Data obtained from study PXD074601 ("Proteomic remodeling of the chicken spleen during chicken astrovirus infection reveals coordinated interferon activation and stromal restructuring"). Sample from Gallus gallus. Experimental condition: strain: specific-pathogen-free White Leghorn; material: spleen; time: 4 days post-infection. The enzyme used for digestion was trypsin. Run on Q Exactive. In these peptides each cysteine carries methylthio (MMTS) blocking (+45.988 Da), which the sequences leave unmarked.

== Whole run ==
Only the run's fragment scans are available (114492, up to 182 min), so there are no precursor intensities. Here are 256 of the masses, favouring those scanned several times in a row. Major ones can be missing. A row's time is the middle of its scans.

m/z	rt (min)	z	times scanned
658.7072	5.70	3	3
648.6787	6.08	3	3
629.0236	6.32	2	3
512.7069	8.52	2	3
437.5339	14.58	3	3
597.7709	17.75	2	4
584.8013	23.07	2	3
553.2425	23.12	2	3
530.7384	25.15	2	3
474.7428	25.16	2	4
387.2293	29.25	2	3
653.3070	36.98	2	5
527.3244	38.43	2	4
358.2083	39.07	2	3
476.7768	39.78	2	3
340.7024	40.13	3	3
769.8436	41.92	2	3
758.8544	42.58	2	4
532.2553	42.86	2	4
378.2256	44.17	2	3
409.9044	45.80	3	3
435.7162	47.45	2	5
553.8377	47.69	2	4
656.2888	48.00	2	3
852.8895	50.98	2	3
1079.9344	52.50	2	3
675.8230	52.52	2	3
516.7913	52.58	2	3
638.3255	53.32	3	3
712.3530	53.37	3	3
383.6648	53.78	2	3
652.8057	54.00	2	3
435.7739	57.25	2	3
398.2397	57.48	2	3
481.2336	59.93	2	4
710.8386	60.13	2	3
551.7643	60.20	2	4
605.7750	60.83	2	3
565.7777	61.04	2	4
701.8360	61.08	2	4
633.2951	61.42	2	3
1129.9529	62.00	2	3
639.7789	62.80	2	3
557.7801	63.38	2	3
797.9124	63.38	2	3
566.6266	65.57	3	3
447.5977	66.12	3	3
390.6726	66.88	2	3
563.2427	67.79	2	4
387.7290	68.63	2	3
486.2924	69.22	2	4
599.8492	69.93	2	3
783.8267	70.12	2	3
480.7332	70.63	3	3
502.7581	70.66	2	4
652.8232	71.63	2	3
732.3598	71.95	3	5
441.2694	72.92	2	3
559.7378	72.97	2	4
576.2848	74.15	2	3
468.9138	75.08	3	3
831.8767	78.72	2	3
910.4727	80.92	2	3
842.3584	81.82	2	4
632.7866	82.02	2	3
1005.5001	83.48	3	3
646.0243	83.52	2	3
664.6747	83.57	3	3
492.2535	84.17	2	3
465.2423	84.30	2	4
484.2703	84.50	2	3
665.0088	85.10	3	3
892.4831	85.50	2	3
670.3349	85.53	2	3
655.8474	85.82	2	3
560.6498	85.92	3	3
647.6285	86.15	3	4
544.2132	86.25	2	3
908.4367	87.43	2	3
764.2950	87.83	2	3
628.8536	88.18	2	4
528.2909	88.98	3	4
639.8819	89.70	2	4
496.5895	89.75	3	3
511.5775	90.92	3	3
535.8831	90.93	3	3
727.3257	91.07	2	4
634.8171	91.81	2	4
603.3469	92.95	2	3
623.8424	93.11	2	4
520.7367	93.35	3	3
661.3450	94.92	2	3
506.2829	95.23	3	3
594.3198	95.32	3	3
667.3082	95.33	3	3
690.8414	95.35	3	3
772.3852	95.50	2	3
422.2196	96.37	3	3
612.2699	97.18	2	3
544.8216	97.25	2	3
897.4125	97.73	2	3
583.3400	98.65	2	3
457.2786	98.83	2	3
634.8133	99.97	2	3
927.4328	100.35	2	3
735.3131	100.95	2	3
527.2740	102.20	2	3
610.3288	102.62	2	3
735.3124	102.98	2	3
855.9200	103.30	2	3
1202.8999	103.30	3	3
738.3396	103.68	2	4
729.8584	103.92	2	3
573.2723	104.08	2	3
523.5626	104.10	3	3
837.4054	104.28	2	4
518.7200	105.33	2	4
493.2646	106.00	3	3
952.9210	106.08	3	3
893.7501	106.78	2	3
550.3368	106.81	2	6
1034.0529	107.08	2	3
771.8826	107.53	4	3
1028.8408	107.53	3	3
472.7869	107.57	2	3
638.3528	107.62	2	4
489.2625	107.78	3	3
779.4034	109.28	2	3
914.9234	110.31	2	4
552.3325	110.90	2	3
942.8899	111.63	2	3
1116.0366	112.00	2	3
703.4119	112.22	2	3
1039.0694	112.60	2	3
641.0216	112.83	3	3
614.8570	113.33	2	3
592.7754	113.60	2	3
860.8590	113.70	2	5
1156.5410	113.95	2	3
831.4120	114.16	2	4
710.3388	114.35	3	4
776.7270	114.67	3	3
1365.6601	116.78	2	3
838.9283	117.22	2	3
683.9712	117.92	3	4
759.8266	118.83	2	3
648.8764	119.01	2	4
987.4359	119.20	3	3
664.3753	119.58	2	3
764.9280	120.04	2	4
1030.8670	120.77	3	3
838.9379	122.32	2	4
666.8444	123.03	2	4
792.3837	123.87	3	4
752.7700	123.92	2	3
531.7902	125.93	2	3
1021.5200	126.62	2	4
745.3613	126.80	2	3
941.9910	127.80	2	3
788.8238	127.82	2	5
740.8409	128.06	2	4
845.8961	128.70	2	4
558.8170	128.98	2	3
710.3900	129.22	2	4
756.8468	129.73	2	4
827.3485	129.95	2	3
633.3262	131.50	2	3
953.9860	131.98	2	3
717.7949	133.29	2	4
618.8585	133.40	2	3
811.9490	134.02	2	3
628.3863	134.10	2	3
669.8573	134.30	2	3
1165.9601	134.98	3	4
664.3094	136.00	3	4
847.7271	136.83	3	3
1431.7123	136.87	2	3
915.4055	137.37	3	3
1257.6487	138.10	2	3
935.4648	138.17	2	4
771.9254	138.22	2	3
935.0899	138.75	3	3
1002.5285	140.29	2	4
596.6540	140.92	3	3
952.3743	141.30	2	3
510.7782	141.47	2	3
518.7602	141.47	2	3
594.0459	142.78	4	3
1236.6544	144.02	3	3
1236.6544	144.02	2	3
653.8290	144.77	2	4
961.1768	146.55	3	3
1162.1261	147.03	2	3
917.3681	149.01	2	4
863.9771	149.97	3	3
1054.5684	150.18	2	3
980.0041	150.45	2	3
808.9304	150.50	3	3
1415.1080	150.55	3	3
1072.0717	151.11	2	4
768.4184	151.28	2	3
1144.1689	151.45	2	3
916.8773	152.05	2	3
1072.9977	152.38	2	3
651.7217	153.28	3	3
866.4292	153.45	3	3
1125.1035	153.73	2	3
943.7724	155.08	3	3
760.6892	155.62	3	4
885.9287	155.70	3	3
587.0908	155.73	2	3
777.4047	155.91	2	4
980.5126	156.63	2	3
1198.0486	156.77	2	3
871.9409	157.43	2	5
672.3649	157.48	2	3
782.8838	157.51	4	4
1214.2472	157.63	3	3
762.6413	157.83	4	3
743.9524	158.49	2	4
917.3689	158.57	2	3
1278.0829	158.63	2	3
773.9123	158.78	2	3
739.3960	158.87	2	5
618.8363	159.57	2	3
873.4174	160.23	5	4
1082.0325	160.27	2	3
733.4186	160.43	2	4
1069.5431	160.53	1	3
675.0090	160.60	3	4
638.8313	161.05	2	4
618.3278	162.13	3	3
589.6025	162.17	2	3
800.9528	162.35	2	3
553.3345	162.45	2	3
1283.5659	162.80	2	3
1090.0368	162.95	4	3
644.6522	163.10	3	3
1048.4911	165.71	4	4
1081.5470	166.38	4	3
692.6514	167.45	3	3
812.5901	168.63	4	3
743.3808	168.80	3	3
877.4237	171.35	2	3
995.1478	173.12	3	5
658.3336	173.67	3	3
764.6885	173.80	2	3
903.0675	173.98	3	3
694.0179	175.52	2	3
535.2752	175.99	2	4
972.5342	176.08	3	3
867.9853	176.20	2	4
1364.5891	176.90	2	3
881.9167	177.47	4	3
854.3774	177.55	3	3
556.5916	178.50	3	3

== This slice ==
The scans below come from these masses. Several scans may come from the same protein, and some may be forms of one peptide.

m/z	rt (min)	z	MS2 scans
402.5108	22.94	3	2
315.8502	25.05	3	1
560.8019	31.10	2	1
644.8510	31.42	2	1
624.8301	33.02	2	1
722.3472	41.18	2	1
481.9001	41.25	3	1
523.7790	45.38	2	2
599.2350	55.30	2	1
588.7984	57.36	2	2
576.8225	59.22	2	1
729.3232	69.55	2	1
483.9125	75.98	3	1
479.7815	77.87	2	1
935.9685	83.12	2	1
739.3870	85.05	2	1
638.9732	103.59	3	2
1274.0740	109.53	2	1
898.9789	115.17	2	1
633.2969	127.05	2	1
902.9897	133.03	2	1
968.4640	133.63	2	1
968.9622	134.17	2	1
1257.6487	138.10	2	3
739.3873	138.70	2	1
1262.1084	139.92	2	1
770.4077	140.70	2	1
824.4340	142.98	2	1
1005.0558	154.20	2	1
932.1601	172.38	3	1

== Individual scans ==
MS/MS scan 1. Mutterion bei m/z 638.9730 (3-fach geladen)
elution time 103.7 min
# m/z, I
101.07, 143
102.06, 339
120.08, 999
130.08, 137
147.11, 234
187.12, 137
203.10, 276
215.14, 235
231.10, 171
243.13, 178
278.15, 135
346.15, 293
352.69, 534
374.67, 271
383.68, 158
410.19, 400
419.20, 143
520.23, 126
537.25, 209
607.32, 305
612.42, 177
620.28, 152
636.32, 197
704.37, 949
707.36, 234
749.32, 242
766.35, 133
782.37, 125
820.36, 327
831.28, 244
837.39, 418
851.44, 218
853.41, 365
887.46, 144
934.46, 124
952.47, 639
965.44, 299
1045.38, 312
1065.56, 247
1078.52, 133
Leading candidate: QAAHTQEALEEAVQMMK
Probability correct: 99%
Other contenders: none close
From: Talin-1 (TLN1, P54939)
Fragment matches: 101.07 (a1) | 102.06 (imm(E)) | 147.11 (y1) | 278.15 (y2) | 374.67 (b7-H2O++) | 383.68 (b7++) | 410.19 (b8-H2O++) | 419.20 (b8++) | 520.23 (y4-NH3) | 537.25 (y4) | 620.28 (b6-NH3) | 636.32 (y5) | 707.36 (y6) | 749.32 (b7-NH3) | 766.35 (b7) | 820.36 (b8-NH3) | 837.39 (b8) | 965.44 (y8) | 1078.52 (y9)

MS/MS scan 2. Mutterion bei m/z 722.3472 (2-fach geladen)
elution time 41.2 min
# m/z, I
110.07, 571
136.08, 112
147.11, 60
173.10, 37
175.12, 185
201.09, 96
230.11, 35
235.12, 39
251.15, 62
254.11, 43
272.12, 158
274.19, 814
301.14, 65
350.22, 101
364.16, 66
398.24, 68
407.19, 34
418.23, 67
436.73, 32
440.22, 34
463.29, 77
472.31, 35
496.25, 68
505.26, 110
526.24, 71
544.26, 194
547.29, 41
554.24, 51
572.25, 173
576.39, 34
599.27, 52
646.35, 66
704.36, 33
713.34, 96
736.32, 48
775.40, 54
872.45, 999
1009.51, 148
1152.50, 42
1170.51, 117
Leading candidate: EAAYHPEVSADVR
Probability correct: 99%
Other contenders: none close
From: Talin-1 (TLN1, P54939)
Fragment matches: 110.07 (imm(H)) | 136.08 (imm(Y)) | 175.12 (y1) | 235.12 (internal HP) | 254.11 (b3-H2O) | 272.12 (b3) | 274.19 (y2) | 364.16 (internal HPE) | 436.73 (y8++) | 496.25 (y9-H2O++) | 505.26 (y9++) | 544.26 (a5) | 554.24 (b5-H2O) | 572.25 (b5) | 599.27 (internal PEVSAD) | 646.35 (y6) | 713.34 (prec-H2O++) | 775.40 (y7) | 872.45 (y8) | 1009.51 (y9) | 1152.50 (b11-H2O) | 1170.51 (b11)

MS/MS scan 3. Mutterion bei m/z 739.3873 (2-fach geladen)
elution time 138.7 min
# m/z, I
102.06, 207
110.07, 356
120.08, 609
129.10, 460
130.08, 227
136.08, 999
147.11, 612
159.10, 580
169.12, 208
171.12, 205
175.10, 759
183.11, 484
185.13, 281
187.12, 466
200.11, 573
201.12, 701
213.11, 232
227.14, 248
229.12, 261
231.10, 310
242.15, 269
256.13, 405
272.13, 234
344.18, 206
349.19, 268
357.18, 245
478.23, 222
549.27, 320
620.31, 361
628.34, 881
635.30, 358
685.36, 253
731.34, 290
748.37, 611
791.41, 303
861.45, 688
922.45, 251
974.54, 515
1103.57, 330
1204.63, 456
Leading candidate: SSVTELIQAAEAMK
Probability correct: 90%
Other contenders: none close
From: Talin-1 (TLN1, P54939)
Fragment matches: 102.06 (imm(E)) | 256.13 (b3-H2O) | 344.18 (internal TEL) | 349.19 (y3) | 357.18 (b4-H2O) | 478.23 (y4) | 549.27 (y5) | 620.31 (y6) | 731.34 (y7-NH3) | 748.37 (y7) | 861.45 (y8) | 974.54 (y9) | 1103.57 (y10) | 1204.63 (y11)

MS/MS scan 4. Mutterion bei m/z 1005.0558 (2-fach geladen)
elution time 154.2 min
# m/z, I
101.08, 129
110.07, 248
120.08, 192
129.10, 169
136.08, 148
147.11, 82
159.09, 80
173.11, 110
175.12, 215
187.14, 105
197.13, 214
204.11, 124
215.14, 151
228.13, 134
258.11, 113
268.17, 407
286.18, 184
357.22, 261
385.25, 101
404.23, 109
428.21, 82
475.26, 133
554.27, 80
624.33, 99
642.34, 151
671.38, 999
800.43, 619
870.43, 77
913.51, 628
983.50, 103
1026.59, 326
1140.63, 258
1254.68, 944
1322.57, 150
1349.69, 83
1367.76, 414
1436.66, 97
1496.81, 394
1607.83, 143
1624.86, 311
Leading candidate: ITAVQEINNLIEPVASAAR
Probability correct: 99%
Other contenders: none close
From: Talin-1 (TLN1, P54939)
Fragment matches: 175.12 (y1) | 187.14 (a2) | 197.13 (b2-H2O) | 215.14 (b2) | 228.13 (internal VQ) | 258.11 (internal QE) | 268.17 (b3-H2O) | 286.18 (b3) | 385.25 (b4) | 404.23 (y4) | 428.21 (internal AVQE) | 475.26 (y5) | 624.33 (b6-H2O) | 642.34 (b6) | 671.38 (y7) | 800.43 (y8) | 913.51 (y9) | 983.50 (b9) | 1026.59 (y10) | 1140.63 (y11) | 1254.68 (y12) | 1367.76 (y13) | 1496.81 (y14) | 1607.83 (y15-NH3) | 1624.86 (y15)

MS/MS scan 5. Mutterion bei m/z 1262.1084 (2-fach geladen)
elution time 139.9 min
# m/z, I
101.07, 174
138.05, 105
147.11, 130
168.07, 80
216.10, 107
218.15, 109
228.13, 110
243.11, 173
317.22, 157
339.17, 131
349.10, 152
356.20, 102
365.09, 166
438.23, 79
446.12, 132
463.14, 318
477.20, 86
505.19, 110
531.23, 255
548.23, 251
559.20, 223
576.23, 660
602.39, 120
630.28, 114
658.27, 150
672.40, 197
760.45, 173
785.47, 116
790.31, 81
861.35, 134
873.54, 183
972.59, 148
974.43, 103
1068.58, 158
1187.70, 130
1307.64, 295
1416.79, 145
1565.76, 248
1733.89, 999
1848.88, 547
Leading candidate: ACQNLVDPACTQSQVLSAATIVAK
Probability correct: 99%
Other contenders: none close
From: Talin-1 (TLN1, P54939)
Fragment matches: 101.07 (imm(Q)) | 147.11 (y1) | 216.10 (internal QS) | 218.15 (y2) | 228.13 (internal NL) | 243.11 (internal QN) | 317.22 (y3) | 349.10 (b3) | 356.20 (internal QNL) | 446.12 (b4-NH3) | 463.14 (b4) | 505.19 (internal CQNL) | 548.23 (a5) | 559.20 (b5-NH3) | 576.23 (b5) | 602.39 (y6) | 658.27 (b6-NH3) | 760.45 (y8) | 790.31 (b7) | 873.54 (y9) | 972.59 (y10) | 1187.70 (y12) | 1416.79 (y14) | 1733.89 (y17)

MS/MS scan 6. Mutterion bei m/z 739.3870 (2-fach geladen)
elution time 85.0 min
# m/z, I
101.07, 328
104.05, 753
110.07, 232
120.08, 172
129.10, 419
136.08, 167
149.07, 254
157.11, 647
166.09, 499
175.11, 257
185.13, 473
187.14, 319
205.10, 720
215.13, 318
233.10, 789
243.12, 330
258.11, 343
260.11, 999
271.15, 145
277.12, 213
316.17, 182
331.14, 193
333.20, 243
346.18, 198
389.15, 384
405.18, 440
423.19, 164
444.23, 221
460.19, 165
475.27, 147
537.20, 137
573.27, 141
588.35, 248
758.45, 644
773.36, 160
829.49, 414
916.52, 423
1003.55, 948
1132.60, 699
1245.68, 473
Leading candidate: TMLESSAGLIQTAR
Probability correct: 99%
Other contenders: none close
From: Talin-1 (TLN1, P54939)
Fragment matches: 104.05 (imm(M)) | 205.10 (a2) | 233.10 (b2) | 346.18 (b3) | 588.35 (y5) | 758.45 (y7) | 829.49 (y8) | 916.52 (y9) | 1003.55 (y10) | 1132.60 (y11) | 1245.68 (y12)

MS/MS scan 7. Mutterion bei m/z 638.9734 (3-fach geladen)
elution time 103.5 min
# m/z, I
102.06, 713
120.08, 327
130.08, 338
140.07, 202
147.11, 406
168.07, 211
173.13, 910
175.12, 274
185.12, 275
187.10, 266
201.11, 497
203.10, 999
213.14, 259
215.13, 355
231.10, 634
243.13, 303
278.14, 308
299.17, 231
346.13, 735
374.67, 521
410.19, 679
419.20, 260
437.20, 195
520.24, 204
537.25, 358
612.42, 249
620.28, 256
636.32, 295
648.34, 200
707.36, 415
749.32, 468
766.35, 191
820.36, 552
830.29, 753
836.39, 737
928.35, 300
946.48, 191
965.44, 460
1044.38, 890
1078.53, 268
The same precursor as scan 1 and at about the same time. The peaks in common include that scan's b7, b8++, y1, y4, y5, y6, y8 and y9.
Leading candidate: QAAHTQEALEEAVQMMK
Probability correct: 99%
Other contenders: none close
From: Talin-1 (TLN1, P54939)
Fragment matches: 102.06 (imm(E)) | 147.11 (y1) | 299.17 (internal AVQ) | 374.67 (b7-H2O++) | 410.19 (b8-H2O++) | 419.20 (b8++) | 537.25 (y4) | 620.28 (b6-NH3) | 636.32 (y5) | 707.36 (y6) | 749.32 (b7-NH3) | 766.35 (b7) | 820.36 (b8-NH3) | 836.39 (y7) | 965.44 (y8) | 1078.53 (y9)

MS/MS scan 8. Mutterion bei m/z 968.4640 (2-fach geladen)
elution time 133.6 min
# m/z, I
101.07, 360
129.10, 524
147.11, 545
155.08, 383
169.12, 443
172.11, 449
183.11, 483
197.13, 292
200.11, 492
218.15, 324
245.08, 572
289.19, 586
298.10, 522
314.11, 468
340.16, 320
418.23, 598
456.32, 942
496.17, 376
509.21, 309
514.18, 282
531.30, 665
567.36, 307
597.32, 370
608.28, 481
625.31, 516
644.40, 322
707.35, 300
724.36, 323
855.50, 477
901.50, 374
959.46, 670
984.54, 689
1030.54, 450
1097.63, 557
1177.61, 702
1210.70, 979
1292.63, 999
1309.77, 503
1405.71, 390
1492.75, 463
Leading candidate: QADESLDFEEQILEAAK
Probability correct: 99%
Other contenders: none close
From: Talin-1 (TLN1, P54939)
Fragment matches: 101.07 (a1) | 147.11 (y1) | 172.11 (a2) | 218.15 (y2) | 289.19 (y3) | 298.10 (b3-NH3) | 418.23 (y4) | 514.18 (b5-NH3) | 531.30 (y5) | 644.40 (y6) | 901.50 (y8) | 959.46 (prec-H2O++) | 1030.54 (y9) | 1177.61 (y10) | 1292.63 (y11) | 1405.71 (y12) | 1492.75 (y13)
Probable second peptide in the scan: VPAGNWVLIEGVDQPIVK, 2+, precursor 967.54. Ions: 197.13 (b2) | 456.32 (y4) | 625.31 (b6) | 855.50 (y8) | 984.54 (y9) | 1210.70 (y11) | 1309.77 (y12)

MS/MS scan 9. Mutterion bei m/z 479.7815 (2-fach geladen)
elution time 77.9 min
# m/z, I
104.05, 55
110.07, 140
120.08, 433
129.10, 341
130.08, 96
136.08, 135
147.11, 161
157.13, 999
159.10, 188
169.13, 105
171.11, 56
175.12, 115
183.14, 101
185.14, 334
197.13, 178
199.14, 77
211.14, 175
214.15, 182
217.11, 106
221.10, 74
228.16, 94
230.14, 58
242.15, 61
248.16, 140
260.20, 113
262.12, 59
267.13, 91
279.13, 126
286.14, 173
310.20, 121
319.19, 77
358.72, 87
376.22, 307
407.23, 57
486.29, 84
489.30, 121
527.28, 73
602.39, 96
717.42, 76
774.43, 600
Leading candidate: ALGDLIGATK
Probability correct: 99%
Other contenders: none close
From: Talin-1 (TLN1, P54939)
Fragment matches: 147.11 (y1) | 157.13 (a2) | 171.11 (internal LG) | 214.15 (a3) | 242.15 (b3) | 248.16 (y2) | 286.14 (internal LGD) | 376.22 (y4) | 489.30 (y5) | 602.39 (y6) | 717.42 (y7) | 774.43 (y8)

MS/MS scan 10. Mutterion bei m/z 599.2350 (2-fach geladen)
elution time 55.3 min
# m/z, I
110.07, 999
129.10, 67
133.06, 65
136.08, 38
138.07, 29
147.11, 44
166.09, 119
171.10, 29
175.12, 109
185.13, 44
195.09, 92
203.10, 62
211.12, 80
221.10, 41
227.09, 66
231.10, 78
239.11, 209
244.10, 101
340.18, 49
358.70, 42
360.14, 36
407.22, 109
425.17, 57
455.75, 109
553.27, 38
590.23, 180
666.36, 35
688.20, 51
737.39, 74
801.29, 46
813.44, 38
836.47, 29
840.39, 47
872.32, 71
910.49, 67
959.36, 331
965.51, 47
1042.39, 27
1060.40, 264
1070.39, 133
Leading candidate: HTSALCNTCR
Probability correct: 99%
Other contenders: none close
From: Talin-1 (TLN1, P54939)
Fragment matches: 110.07 (imm(H)) | 175.12 (y1) | 185.13 (internal AL) | 211.12 (a2) | 221.10 (b2-H2O) | 239.11 (b2) | 590.23 (prec-H2O++) | 688.20 (y5) | 801.29 (y6) | 872.32 (y7) | 959.36 (y8) | 1042.39 (y9-H2O) | 1060.40 (y9)

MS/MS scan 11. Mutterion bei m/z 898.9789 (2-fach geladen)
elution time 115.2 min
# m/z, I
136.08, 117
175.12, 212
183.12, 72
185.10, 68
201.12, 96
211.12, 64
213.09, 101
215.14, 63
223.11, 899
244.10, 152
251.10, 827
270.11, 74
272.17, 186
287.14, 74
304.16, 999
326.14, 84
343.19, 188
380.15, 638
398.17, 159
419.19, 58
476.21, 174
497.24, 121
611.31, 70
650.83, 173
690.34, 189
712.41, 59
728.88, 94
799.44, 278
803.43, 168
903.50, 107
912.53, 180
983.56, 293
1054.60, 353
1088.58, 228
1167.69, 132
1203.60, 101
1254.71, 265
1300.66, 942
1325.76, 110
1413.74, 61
Leading candidate: EVDQASLAAISQQLAPR
Probability correct: 99%
Other contenders: none close
From: Talin-1 (TLN1, P54939)
Fragment matches: 175.12 (y1) | 272.17 (y2) | 287.14 (internal QAS) | 712.41 (y6) | 799.44 (y7) | 912.53 (y8) | 983.56 (y9) | 1054.60 (y10) | 1167.69 (y11) | 1254.71 (y12) | 1325.76 (y13)

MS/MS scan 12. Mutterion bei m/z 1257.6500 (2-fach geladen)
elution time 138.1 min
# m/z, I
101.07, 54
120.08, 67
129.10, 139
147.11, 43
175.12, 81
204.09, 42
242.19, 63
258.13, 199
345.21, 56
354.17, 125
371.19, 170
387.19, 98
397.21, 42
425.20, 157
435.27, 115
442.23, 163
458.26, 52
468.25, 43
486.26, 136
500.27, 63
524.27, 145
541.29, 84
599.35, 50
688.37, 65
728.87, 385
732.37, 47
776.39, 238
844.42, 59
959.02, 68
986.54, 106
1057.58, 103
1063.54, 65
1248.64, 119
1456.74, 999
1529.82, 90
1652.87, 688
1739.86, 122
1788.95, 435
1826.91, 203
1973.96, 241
Leading candidate: QELAVFSSPVPPAQVSTPEDFIR
Probability correct: 99%
Other contenders: none close
From: Talin-1 (TLN1, P54939)
Fragment matches: 120.08 (imm(F)) | 175.12 (y1) | 354.17 (b3-NH3) | 371.19 (b3) | 425.20 (b4-NH3) | 435.27 (y3) | 442.23 (b4) | 524.27 (b5-NH3) | 541.29 (b5) | 688.37 (b6) | 728.87 (y13++) | 776.39 (y6) | 844.42 (b8-H2O) | 1063.54 (y9) | 1248.64 (prec-H2O++) | 1456.74 (y13) | 1652.87 (y15) | 1739.86 (y16) | 1826.91 (y17) | 1973.96 (y18)

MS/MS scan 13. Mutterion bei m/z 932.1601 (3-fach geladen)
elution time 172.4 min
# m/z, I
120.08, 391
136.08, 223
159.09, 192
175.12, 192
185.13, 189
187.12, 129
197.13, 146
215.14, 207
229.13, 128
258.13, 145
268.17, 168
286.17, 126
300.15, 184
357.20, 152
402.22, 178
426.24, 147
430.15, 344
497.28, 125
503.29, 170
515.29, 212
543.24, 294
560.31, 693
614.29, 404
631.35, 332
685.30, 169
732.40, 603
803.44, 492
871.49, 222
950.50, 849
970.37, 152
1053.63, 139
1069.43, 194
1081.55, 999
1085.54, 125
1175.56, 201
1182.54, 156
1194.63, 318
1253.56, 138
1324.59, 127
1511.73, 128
Leading candidate: ITAASAVSGIIADLDTTIMFATAGTLNR
Probability correct: 90%
Other contenders: none close
From: Talin-1 (TLN1, P54939)
Fragment matches: 120.08 (imm(F)) | 175.12 (y1) | 185.13 (internal IA) | 197.13 (b2-H2O) | 215.14 (b2) | 268.17 (b3-H2O) | 402.22 (y8++) | 426.24 (b5-H2O) | 497.28 (b6-H2O) | 503.29 (y4) | 515.29 (b6) | 560.31 (y5) | 631.35 (y6) | 732.40 (y7) | 803.44 (y8) | 871.49 (b10) | 950.50 (y9) | 1081.55 (y10) | 1194.63 (y11)

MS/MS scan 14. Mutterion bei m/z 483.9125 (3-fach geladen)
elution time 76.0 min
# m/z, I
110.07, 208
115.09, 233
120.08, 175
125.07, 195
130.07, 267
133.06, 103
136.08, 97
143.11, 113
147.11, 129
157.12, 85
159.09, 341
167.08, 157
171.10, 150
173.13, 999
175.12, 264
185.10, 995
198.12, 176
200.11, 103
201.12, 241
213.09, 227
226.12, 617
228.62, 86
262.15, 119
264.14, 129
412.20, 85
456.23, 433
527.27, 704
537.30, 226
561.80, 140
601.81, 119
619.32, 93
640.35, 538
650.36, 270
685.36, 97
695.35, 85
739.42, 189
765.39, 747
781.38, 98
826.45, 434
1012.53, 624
Leading candidate: DPPQWSVLAGHSR
Probability correct: 99%
Other contenders: none close
From: Talin-1 (TLN1, P54939)
Fragment matches: 110.07 (imm(H)) | 159.09 (imm(W)) | 175.12 (y1) | 200.11 (y3++) | 213.09 (b2) | 226.12 (internal PQ) | 228.62 (y4++) | 262.15 (y2) | 264.14 (y5++) | 412.20 (internal PQW) | 456.23 (y4) | 527.27 (y5) | 561.80 (y10-H2O++) | 619.32 (y11++) | 640.35 (y6) | 695.35 (internal PPQWSV) | 739.42 (y7) | 826.45 (y8) | 1012.53 (y9)

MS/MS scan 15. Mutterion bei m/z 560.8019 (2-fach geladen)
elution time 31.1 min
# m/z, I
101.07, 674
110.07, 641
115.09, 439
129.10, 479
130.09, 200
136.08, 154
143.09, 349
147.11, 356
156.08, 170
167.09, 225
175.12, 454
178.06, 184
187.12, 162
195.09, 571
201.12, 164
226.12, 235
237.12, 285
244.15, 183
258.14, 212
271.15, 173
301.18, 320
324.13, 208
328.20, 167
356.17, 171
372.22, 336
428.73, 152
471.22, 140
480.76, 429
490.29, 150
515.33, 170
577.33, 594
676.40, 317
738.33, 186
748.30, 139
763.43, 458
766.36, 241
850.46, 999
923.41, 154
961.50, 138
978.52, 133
Leading candidate: AAQSSVSTITR
Probability correct: 99%
Other contenders: none close
From: Talin-1 (TLN1, P54939)
Fragment matches: 101.07 (imm(Q)) | 115.09 (a2) | 175.12 (y1) | 372.22 (y3-NH3) | 480.76 (y9-H2O++) | 490.29 (y4) | 577.33 (y5) | 676.40 (y6) | 763.43 (y7) | 850.46 (y8) | 961.50 (y9-NH3) | 978.52 (y9)

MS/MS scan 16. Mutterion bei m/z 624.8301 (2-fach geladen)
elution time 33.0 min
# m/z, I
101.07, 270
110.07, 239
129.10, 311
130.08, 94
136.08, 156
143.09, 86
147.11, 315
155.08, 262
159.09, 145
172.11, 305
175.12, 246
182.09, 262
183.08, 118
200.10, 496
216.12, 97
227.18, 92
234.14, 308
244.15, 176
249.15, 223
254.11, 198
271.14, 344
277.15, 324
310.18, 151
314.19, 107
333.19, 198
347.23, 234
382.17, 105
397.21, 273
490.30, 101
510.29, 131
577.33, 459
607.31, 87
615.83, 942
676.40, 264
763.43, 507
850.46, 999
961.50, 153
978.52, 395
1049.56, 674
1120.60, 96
Compared with scan 15, this peptide measures about 128.06 Da heavier. Shared peaks include that scan's y1, y4, y5, y6, y7, y8 and y9.
Leading candidate: QAAQSSVSTITR
Probability correct: 99%
Other contenders: none close
From: Talin-1 (TLN1, P54939)
Fragment matches: 172.11 (a2) | 175.12 (y1) | 182.09 (b2-H2O) | 183.08 (b2-NH3) | 200.10 (b2) | 254.11 (b3-NH3) | 271.14 (b3) | 382.17 (b4-NH3) | 490.30 (y4) | 577.33 (y5) | 615.83 (prec-H2O++) | 676.40 (y6) | 763.43 (y7) | 850.46 (y8) | 961.50 (y9-NH3) | 978.52 (y9) | 1049.56 (y10) | 1120.60 (y11)

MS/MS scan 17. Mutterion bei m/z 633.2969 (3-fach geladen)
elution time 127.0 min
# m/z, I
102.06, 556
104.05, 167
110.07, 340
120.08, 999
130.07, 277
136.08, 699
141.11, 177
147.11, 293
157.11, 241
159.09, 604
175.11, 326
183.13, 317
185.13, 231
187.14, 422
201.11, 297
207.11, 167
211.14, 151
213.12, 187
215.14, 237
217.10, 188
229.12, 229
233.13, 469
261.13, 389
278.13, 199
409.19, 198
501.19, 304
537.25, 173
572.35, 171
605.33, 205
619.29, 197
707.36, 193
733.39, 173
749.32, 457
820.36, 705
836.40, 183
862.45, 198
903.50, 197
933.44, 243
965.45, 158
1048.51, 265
Against scan 1, the neutral mass is about 17.03 Da lighter. Recurring here: scan 1's y1, y4, y6 and y8. Moved by the same mass: scan 1's b7 to 749.32, b8 to 820.36.
Leading candidate: [-17.0265]-QAAHTQEALEEAVQMMK
Probability correct: 99%
Other contenders: none close
From: Talin-1 (TLN1, P54939)
Fragment matches: 102.06 (imm(E)) | 104.05 (imm(M)) | 110.07 (imm(H)) | 147.11 (y1) | 261.13 (y2-NH3) | 409.19 (y3) | 537.25 (y4) | 619.29 (y5-NH3) | 707.36 (y6) | 749.32 (b7) | 820.36 (b8) | 836.40 (y7) | 933.44 (b9) | 965.45 (y8)

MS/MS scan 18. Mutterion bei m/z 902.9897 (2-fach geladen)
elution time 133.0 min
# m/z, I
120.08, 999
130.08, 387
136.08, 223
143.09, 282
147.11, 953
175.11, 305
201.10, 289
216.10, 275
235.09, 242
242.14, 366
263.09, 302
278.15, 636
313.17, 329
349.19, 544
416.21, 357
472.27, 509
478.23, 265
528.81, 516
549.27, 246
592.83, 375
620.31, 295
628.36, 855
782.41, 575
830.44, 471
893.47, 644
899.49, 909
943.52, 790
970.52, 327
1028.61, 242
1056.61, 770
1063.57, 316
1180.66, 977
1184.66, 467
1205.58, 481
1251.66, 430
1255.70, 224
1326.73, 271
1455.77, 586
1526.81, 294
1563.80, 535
Leading candidate: RVASSVTELIQAAEAMK via the M+1 peak
Probability correct: 99%
Other contenders: none close
From: Talin-1 (TLN1, P54939)
Fragment matches: 130.08 (y1-NH3) | 147.11 (y1) | 278.15 (y2) | 349.19 (y3) | 472.27 (b9++) | 478.23 (y4) | 528.81 (b10++) | 549.27 (y5) | 592.83 (b11++) | 620.31 (y6) | 628.36 (b12++) | 830.44 (b8) | 893.47 (prec-H2O++) | 943.52 (b9) | 1028.61 (a10) | 1056.61 (b10) | 1184.66 (b11) | 1255.70 (b12) | 1326.73 (b13) | 1455.77 (b14) | 1526.81 (b15)

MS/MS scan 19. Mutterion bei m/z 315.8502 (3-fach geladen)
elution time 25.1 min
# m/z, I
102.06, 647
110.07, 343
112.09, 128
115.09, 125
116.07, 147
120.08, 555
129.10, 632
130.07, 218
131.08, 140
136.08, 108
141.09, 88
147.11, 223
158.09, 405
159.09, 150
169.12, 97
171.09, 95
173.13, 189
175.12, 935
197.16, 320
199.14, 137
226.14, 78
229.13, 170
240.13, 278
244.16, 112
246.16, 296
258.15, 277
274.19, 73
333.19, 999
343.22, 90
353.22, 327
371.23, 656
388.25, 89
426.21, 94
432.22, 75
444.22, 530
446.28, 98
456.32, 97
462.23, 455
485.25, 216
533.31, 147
Leading candidate: KELIESAR
Probability correct: 99%
Other contenders: none close
From: Talin-1 (TLN1, P54939)
Fragment matches: 102.06 (imm(E)) | 112.09 (imm(R-NH3)) | 158.09 (y1-NH3) | 175.12 (y1) | 240.13 (b2-H2O) | 246.16 (y2) | 258.15 (b2) | 333.19 (y3) | 353.22 (b3-H2O) | 371.23 (b3) | 444.22 (y4-H2O) | 462.23 (y4)

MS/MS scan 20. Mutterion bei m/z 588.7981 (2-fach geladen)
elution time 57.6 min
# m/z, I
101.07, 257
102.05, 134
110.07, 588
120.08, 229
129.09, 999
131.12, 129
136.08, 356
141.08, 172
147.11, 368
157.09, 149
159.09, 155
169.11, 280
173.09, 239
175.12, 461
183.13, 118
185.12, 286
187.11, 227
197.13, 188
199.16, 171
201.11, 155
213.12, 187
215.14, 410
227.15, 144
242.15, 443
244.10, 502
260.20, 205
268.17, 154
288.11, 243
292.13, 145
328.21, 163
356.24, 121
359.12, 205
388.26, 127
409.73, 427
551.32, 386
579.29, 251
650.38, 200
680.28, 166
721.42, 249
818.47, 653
Leading candidate: AGDDPAVYQLK
Probability correct: 99%
Other contenders: none close
From: Talin-1 (TLN1, P54939)
Fragment matches: 136.08 (imm(Y)) | 147.11 (y1) | 260.20 (y2) | 268.17 (internal PAV) | 359.12 (b4) | 388.26 (y3) | 551.32 (y4) | 650.38 (y5) | 721.42 (y6) | 818.47 (y7)

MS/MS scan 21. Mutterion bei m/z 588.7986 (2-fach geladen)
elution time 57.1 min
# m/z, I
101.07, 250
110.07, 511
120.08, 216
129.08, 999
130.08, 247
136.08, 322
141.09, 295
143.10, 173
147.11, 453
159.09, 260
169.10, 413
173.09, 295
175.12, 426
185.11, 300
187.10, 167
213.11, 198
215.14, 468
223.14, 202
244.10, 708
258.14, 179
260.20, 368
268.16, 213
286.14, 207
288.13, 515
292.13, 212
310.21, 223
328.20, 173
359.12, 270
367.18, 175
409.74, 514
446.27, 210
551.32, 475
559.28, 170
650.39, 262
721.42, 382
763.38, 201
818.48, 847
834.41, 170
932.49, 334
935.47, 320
Same precursor as scan 20. Shared peaks include that scan's b4, y1, y2, y4, y5, y6 and y7.
Leading candidate: AGDDPAVYQLK
Probability correct: 99%
Other contenders: none close
From: Talin-1 (TLN1, P54939)
Fragment matches: 101.07 (a2) | 136.08 (imm(Y)) | 147.11 (y1) | 260.20 (y2) | 268.16 (internal PAV) | 359.12 (b4) | 409.74 (y7++) | 551.32 (y4) | 559.28 (internal PAVYQ) | 650.39 (y5) | 721.42 (y6) | 818.48 (y7)

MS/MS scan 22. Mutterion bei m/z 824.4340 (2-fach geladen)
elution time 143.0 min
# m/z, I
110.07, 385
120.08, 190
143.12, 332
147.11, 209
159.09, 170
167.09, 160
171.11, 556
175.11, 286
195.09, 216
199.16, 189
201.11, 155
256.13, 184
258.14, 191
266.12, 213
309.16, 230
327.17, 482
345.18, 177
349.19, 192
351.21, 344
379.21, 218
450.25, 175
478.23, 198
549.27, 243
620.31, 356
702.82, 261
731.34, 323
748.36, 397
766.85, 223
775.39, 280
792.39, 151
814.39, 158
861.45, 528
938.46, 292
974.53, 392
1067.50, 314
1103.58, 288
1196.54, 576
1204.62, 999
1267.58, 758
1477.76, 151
Relative to scan 3, the neutral mass is about 170.09 Da heavier. The peaks in common include that scan's y4, y5, y6, y7, y8, y9, y10 and y11.
Leading candidate: VASSVTELIQAAEAMK
Probability correct: 99%
Other contenders: none close
From: Talin-1 (TLN1, P54939)
Fragment matches: 143.12 (a2) | 171.11 (b2) | 327.17 (b4-H2O) | 345.18 (b4) | 349.19 (y3) | 478.23 (y4) | 549.27 (y5) | 620.31 (y6) | 731.34 (y7-NH3) | 748.36 (y7) | 861.45 (y8) | 974.53 (y9) | 1103.58 (y10) | 1204.62 (y11) | 1477.76 (y14)
Probable second peptide in the scan: IAGHAEEYGAETLER, 2+, precursor 823.39. Ions: 379.21 (b4) | 450.25 (b5) | 775.39 (y7) | 938.46 (y8) | 1067.50 (y9) | 1196.54 (y10) | 1267.58 (y11)

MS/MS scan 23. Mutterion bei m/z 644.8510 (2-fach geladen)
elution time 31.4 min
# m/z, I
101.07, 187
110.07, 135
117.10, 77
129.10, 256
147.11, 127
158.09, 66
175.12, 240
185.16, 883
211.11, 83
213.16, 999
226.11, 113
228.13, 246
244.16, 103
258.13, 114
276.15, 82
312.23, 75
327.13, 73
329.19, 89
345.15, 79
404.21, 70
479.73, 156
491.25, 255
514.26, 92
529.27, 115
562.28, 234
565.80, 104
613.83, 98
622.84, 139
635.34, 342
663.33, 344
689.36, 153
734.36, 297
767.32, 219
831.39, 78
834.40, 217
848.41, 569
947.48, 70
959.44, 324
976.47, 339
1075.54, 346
Leading candidate: VLVQNATASQEK via the M+1 peak
Probability correct: 99%
Other contenders: none close
From: Talin-1 (TLN1, P54939)
Fragment matches: 147.11 (y1) | 185.16 (a2) | 213.16 (b2) | 228.13 (internal VQ) | 276.15 (y2) | 312.23 (b3) | 404.21 (y3) | 479.73 (y9-H2O++) | 491.25 (y4) | 529.27 (y10-H2O++) | 562.28 (y5) | 635.34 (prec-H2O++) | 663.33 (y6) | 734.36 (y7) | 831.39 (y8-NH3) | 848.41 (y8) | 959.44 (y9-NH3) | 976.47 (y9) | 1075.54 (y10)

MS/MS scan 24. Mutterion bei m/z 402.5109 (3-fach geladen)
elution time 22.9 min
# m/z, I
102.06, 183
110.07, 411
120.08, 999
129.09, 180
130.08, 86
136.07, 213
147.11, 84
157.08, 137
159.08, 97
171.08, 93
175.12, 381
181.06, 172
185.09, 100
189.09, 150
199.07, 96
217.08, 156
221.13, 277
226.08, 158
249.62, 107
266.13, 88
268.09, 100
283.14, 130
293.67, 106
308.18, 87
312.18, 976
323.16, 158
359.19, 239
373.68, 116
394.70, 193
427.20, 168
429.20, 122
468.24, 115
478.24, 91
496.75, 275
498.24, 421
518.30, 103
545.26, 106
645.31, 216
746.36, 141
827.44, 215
Leading candidate: ENSETFADHR
Probability correct: 99%
Other contenders: none close
From: Talin-1 (TLN1, P54939)
Fragment matches: 102.06 (a1) | 110.07 (imm(H)) | 120.08 (imm(F)) | 175.12 (y1) | 189.09 (internal SE-CO) | 199.07 (internal SE-H2O) | 217.08 (internal SE) | 226.08 (b2-H2O) | 312.18 (y2) | 323.16 (y5++) | 373.68 (y6++) | 427.20 (y3) | 429.20 (y7-H2O++) | 498.24 (y4) | 645.31 (y5) | 746.36 (y6)

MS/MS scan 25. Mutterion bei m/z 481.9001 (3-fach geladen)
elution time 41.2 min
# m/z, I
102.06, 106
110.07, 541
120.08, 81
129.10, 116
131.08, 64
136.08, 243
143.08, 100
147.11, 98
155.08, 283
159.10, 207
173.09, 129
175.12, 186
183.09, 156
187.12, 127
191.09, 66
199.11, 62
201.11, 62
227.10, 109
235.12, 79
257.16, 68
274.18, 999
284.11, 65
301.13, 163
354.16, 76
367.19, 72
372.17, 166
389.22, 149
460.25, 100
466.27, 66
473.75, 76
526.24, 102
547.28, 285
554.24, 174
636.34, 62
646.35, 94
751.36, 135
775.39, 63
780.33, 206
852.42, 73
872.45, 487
The same neutral mass as scan 2, at another charge and at about the same time. Shared peaks include that scan's y1, y2, y6, y7 and y8.
Leading candidate: EAAYHPEVSADVR
Probability correct: 99%
Other contenders: none close
From: Talin-1 (TLN1, P54939)
Fragment matches: 102.06 (a1) | 110.07 (imm(H)) | 136.08 (imm(Y)) | 173.09 (a2) | 175.12 (y1) | 227.10 (internal PE) | 274.18 (y2) | 301.13 (internal YH) | 372.17 (internal AYH) | 389.22 (y3) | 460.25 (y4) | 547.28 (y5) | 554.24 (b5-H2O) | 646.35 (y6) | 775.39 (y7) | 780.33 (b7-H2O) | 872.45 (y8)

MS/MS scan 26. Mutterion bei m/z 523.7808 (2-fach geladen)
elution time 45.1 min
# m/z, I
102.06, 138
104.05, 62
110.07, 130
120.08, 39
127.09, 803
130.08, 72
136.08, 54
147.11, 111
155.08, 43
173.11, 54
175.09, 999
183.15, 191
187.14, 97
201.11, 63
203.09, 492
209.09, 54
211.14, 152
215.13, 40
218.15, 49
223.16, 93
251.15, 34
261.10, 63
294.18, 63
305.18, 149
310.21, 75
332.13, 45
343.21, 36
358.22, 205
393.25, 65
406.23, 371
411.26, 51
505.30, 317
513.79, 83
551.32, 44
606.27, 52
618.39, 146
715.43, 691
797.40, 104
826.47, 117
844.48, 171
Leading candidate: AMEPIVTSAK
Probability correct: 99%
Other contenders: none close
From: Talin-1 (TLN1, P54939)
Fragment matches: 102.06 (imm(E)) | 104.05 (imm(M)) | 147.11 (y1) | 175.09 (a2) | 183.15 (internal PI-CO) | 203.09 (b2) | 211.14 (internal PI) | 218.15 (y2) | 305.18 (y3) | 310.21 (internal PIV) | 332.13 (b3) | 358.22 (y7++) | 406.23 (y4) | 411.26 (internal PIVT) | 505.30 (y5) | 618.39 (y6) | 715.43 (y7) | 826.47 (y8-H2O) | 844.48 (y8)

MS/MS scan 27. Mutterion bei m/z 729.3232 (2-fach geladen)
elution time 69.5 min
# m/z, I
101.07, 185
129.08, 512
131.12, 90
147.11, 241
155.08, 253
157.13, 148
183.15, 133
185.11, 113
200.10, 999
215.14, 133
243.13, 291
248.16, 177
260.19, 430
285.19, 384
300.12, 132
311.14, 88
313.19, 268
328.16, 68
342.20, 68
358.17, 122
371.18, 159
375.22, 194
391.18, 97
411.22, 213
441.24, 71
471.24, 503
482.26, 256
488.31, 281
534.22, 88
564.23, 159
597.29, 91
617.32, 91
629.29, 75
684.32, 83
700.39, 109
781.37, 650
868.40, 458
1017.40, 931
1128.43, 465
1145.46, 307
Leading candidate: AGALQCSPSDAYTK
Probability correct: 99%
Other contenders: none close
From: Talin-1 (TLN1, P54939)
Fragment matches: 147.11 (y1) | 200.10 (b3) | 248.16 (y2) | 285.19 (a4) | 300.12 (internal PSD) | 313.19 (b4) | 411.22 (y3) | 441.24 (b5) | 482.26 (y4) | 534.22 (internal PSDAY) | 564.23 (y10-H2O++) | 597.29 (y5) | 684.32 (y6) | 781.37 (y7) | 868.40 (y8) | 1017.40 (y9) | 1128.43 (y10-NH3) | 1145.46 (y10)

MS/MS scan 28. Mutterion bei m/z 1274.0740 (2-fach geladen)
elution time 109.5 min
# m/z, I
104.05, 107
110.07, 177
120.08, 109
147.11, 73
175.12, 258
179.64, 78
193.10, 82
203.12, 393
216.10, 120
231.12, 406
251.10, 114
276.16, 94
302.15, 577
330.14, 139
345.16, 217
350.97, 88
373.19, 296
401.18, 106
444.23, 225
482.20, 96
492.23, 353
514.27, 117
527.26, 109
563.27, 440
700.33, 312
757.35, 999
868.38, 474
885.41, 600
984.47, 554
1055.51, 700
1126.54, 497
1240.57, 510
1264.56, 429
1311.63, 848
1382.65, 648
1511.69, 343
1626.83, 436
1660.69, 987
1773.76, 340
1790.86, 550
Leading candidate: MVAAATNNLCEAANAAVQGHASEEK via the M+1 peak
Probability correct: 95%
Other contenders: none close
From: Talin-1 (TLN1, P54939)
Fragment matches: 104.05 (imm(M)) | 110.07 (imm(H)) | 147.11 (y1) | 203.12 (a2) | 216.10 (internal TN) | 231.12 (b2) | 276.16 (y2) | 302.15 (b3) | 330.14 (internal TNN) | 373.19 (b4) | 401.18 (internal ATNN) | 444.23 (b5) | 492.23 (y4) | 527.26 (b6-H2O) | 563.27 (y5) | 700.33 (y6) | 757.35 (y7) | 868.38 (y8-NH3) | 885.41 (y8) | 984.47 (y9) | 1055.51 (y10) | 1126.54 (y11) | 1240.57 (y12) | 1264.56 (prec-H2O++) | 1311.63 (y13) | 1382.65 (y14) | 1511.69 (y15) | 1660.69 (y16) | 1773.76 (y17)

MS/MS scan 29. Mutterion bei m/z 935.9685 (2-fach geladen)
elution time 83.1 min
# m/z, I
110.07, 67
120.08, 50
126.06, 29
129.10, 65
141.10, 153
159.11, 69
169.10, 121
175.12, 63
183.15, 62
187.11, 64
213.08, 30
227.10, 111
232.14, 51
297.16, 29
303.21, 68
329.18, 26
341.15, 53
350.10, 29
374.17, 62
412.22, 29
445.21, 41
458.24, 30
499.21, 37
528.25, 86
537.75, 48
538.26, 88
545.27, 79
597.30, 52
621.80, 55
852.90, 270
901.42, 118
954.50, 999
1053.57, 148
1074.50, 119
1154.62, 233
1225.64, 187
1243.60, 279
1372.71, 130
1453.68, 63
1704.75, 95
Leading candidate: ASNPEFATVPAQISPEGR
Probability correct: 99%
Other contenders: none close
From: Talin-1 (TLN1, P54939)
Fragment matches: 120.08 (imm(F)) | 141.10 (internal PA-CO) | 169.10 (internal PA) | 175.12 (y1) | 227.10 (internal PE) | 232.14 (y2) | 297.16 (internal PAQ) | 329.18 (internal QIS) | 341.15 (internal NPE) | 374.17 (internal PEF) | 445.21 (internal PEFA) | 458.24 (y4) | 499.21 (b5) | 528.25 (y5-NH3) | 545.27 (y5) | 954.50 (y9) | 1053.57 (y10) | 1154.62 (y11) | 1225.64 (y12)

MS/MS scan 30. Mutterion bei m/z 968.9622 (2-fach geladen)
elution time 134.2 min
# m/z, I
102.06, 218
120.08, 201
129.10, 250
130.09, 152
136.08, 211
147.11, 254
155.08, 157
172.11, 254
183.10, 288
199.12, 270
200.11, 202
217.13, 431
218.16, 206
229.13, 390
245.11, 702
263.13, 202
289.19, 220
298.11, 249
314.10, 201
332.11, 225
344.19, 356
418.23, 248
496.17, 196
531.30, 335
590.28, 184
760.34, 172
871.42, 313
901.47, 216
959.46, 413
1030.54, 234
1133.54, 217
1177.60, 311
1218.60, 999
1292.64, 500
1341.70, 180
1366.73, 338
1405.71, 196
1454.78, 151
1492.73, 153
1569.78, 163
Leading candidate: QADESLDFEEQILEAAK via the M+1 peak
Probability correct: 98%
Other contenders: none close
From: Talin-1 (TLN1, P54939)
Fragment matches: 102.06 (imm(E)) | 120.08 (imm(F)) | 147.11 (y1) | 172.11 (a2) | 289.19 (y3) | 418.23 (y4) | 959.46 (prec-H2O++) | 1030.54 (y9) | 1177.60 (y10) | 1292.64 (y11) | 1405.71 (y12) | 1492.73 (y13)

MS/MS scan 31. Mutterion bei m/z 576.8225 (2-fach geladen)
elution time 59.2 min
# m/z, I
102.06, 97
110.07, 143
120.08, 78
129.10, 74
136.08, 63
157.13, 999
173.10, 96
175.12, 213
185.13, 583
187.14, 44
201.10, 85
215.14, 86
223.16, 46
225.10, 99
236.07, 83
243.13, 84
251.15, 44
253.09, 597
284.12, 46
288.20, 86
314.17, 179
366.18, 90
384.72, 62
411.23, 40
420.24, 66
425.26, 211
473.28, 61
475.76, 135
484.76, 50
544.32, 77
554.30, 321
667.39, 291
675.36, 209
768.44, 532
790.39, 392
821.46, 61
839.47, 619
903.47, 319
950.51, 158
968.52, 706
Leading candidate: ALEATIEHIR
Probability correct: 99%
Other contenders: none close
From: Talin-1 (TLN1, P54939)
Fragment matches: 102.06 (imm(E)) | 110.07 (imm(H)) | 157.13 (a2) | 175.12 (y1) | 185.13 (b2) | 223.16 (internal HI-CO) | 243.13 (internal LE) | 251.15 (internal HI) | 314.17 (b3) | 384.72 (y6++) | 411.23 (y7-H2O++) | 420.24 (y7++) | 425.26 (y3) | 475.76 (y8-H2O++) | 484.76 (y8++) | 554.30 (y4) | 667.39 (y5) | 768.44 (y6) | 821.46 (y7-H2O) | 839.47 (y7) | 950.51 (y8-H2O) | 968.52 (y8)

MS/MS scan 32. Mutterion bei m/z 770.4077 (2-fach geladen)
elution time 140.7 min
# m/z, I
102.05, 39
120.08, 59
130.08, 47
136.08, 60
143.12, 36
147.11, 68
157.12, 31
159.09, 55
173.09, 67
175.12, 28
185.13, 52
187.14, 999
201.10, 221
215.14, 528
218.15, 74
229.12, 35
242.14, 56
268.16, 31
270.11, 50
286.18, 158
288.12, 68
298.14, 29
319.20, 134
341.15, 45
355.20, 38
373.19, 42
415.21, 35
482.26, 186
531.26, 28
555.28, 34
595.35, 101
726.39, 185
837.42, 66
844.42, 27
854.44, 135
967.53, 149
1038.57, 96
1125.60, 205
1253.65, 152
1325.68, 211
Leading candidate: TLAESALQMLYTAK
Probability correct: 99%
Other contenders: none close
From: Talin-1 (TLN1, P54939)
Fragment matches: 102.05 (imm(E)) | 136.08 (imm(Y)) | 147.11 (y1) | 185.13 (internal LA) | 187.14 (a2) | 215.14 (b2) | 218.15 (y2) | 268.16 (b3-H2O) | 286.18 (b3) | 288.12 (internal AES) | 319.20 (y3) | 373.19 (internal LQM) | 482.26 (y4) | 555.28 (b6-H2O) | 595.35 (y5) | 726.39 (y6) | 837.42 (y7-NH3) | 854.44 (y7) | 967.53 (y8) | 1038.57 (y9) | 1125.60 (y10) | 1325.68 (y12)

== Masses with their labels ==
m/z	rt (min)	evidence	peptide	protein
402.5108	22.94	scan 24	ENSETFADHR	TLN1
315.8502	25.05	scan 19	KELIESAR	TLN1
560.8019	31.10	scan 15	AAQSSVSTITR	TLN1
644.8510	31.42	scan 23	VLVQNATASQEK via the M+1 peak	TLN1
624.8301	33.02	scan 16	QAAQSSVSTITR	TLN1
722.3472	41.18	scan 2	EAAYHPEVSADVR	TLN1
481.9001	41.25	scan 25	EAAYHPEVSADVR	TLN1
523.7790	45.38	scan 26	AMEPIVTSAK	TLN1
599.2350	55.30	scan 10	HTSALCNTCR	TLN1
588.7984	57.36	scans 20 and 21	AGDDPAVYQLK	TLN1
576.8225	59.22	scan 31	ALEATIEHIR	TLN1
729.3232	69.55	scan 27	AGALQCSPSDAYTK	TLN1
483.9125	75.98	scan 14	DPPQWSVLAGHSR	TLN1
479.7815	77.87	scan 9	ALGDLIGATK	TLN1
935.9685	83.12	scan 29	ASNPEFATVPAQISPEGR	TLN1
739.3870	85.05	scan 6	TMLESSAGLIQTAR	TLN1
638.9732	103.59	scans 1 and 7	QAAHTQEALEEAVQMMK	TLN1
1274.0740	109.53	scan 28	MVAAATNNLCEAANAAVQGHASEEK via the M+1 peak	TLN1
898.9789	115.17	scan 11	EVDQASLAAISQQLAPR	TLN1
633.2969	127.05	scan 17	[-17.0265]-QAAHTQEALEEAVQMMK	TLN1
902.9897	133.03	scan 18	RVASSVTELIQAAEAMK via the M+1 peak	TLN1
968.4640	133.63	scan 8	QADESLDFEEQILEAAK	TLN1
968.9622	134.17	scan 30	QADESLDFEEQILEAAK via the M+1 peak	TLN1
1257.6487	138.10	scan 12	QELAVFSSPVPPAQVSTPEDFIR	TLN1
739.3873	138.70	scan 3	SSVTELIQAAEAMK	TLN1
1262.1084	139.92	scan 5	ACQNLVDPACTQSQVLSAATIVAK	TLN1
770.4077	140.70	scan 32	TLAESALQMLYTAK	TLN1
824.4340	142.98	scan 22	VASSVTELIQAAEAMK	TLN1
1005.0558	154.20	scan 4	ITAVQEINNLIEPVASAAR	TLN1
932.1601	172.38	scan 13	ITAASAVSGIIADLDTTIMFATAGTLNR	TLN1

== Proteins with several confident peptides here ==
- Scans 1, 2, 3, 4, 5, 6, 7, 8, 9, 10, 11, 12, 13, 14, 15, 16, 17, 18, 19, 20, 21, 22, 23, 24, 25, 26, 27, 28, 29, 30, 31 and 32: 27 peptides of Talin-1 (TLN1, P54939). These scans cover residues 1476-1509, 1575-1592, 1594-1617, 1625-1637, 1673-1689, 1702-1720, 1766-1779, 1787-1803, 1933-1954, 1978-2015, 2031-2042, 2045-2056, 2089-2098, 2104-2114, 2144-2176, 2220-2232, 2274-2290, 2333-2349 and 2398-2422 of its 2541 residues.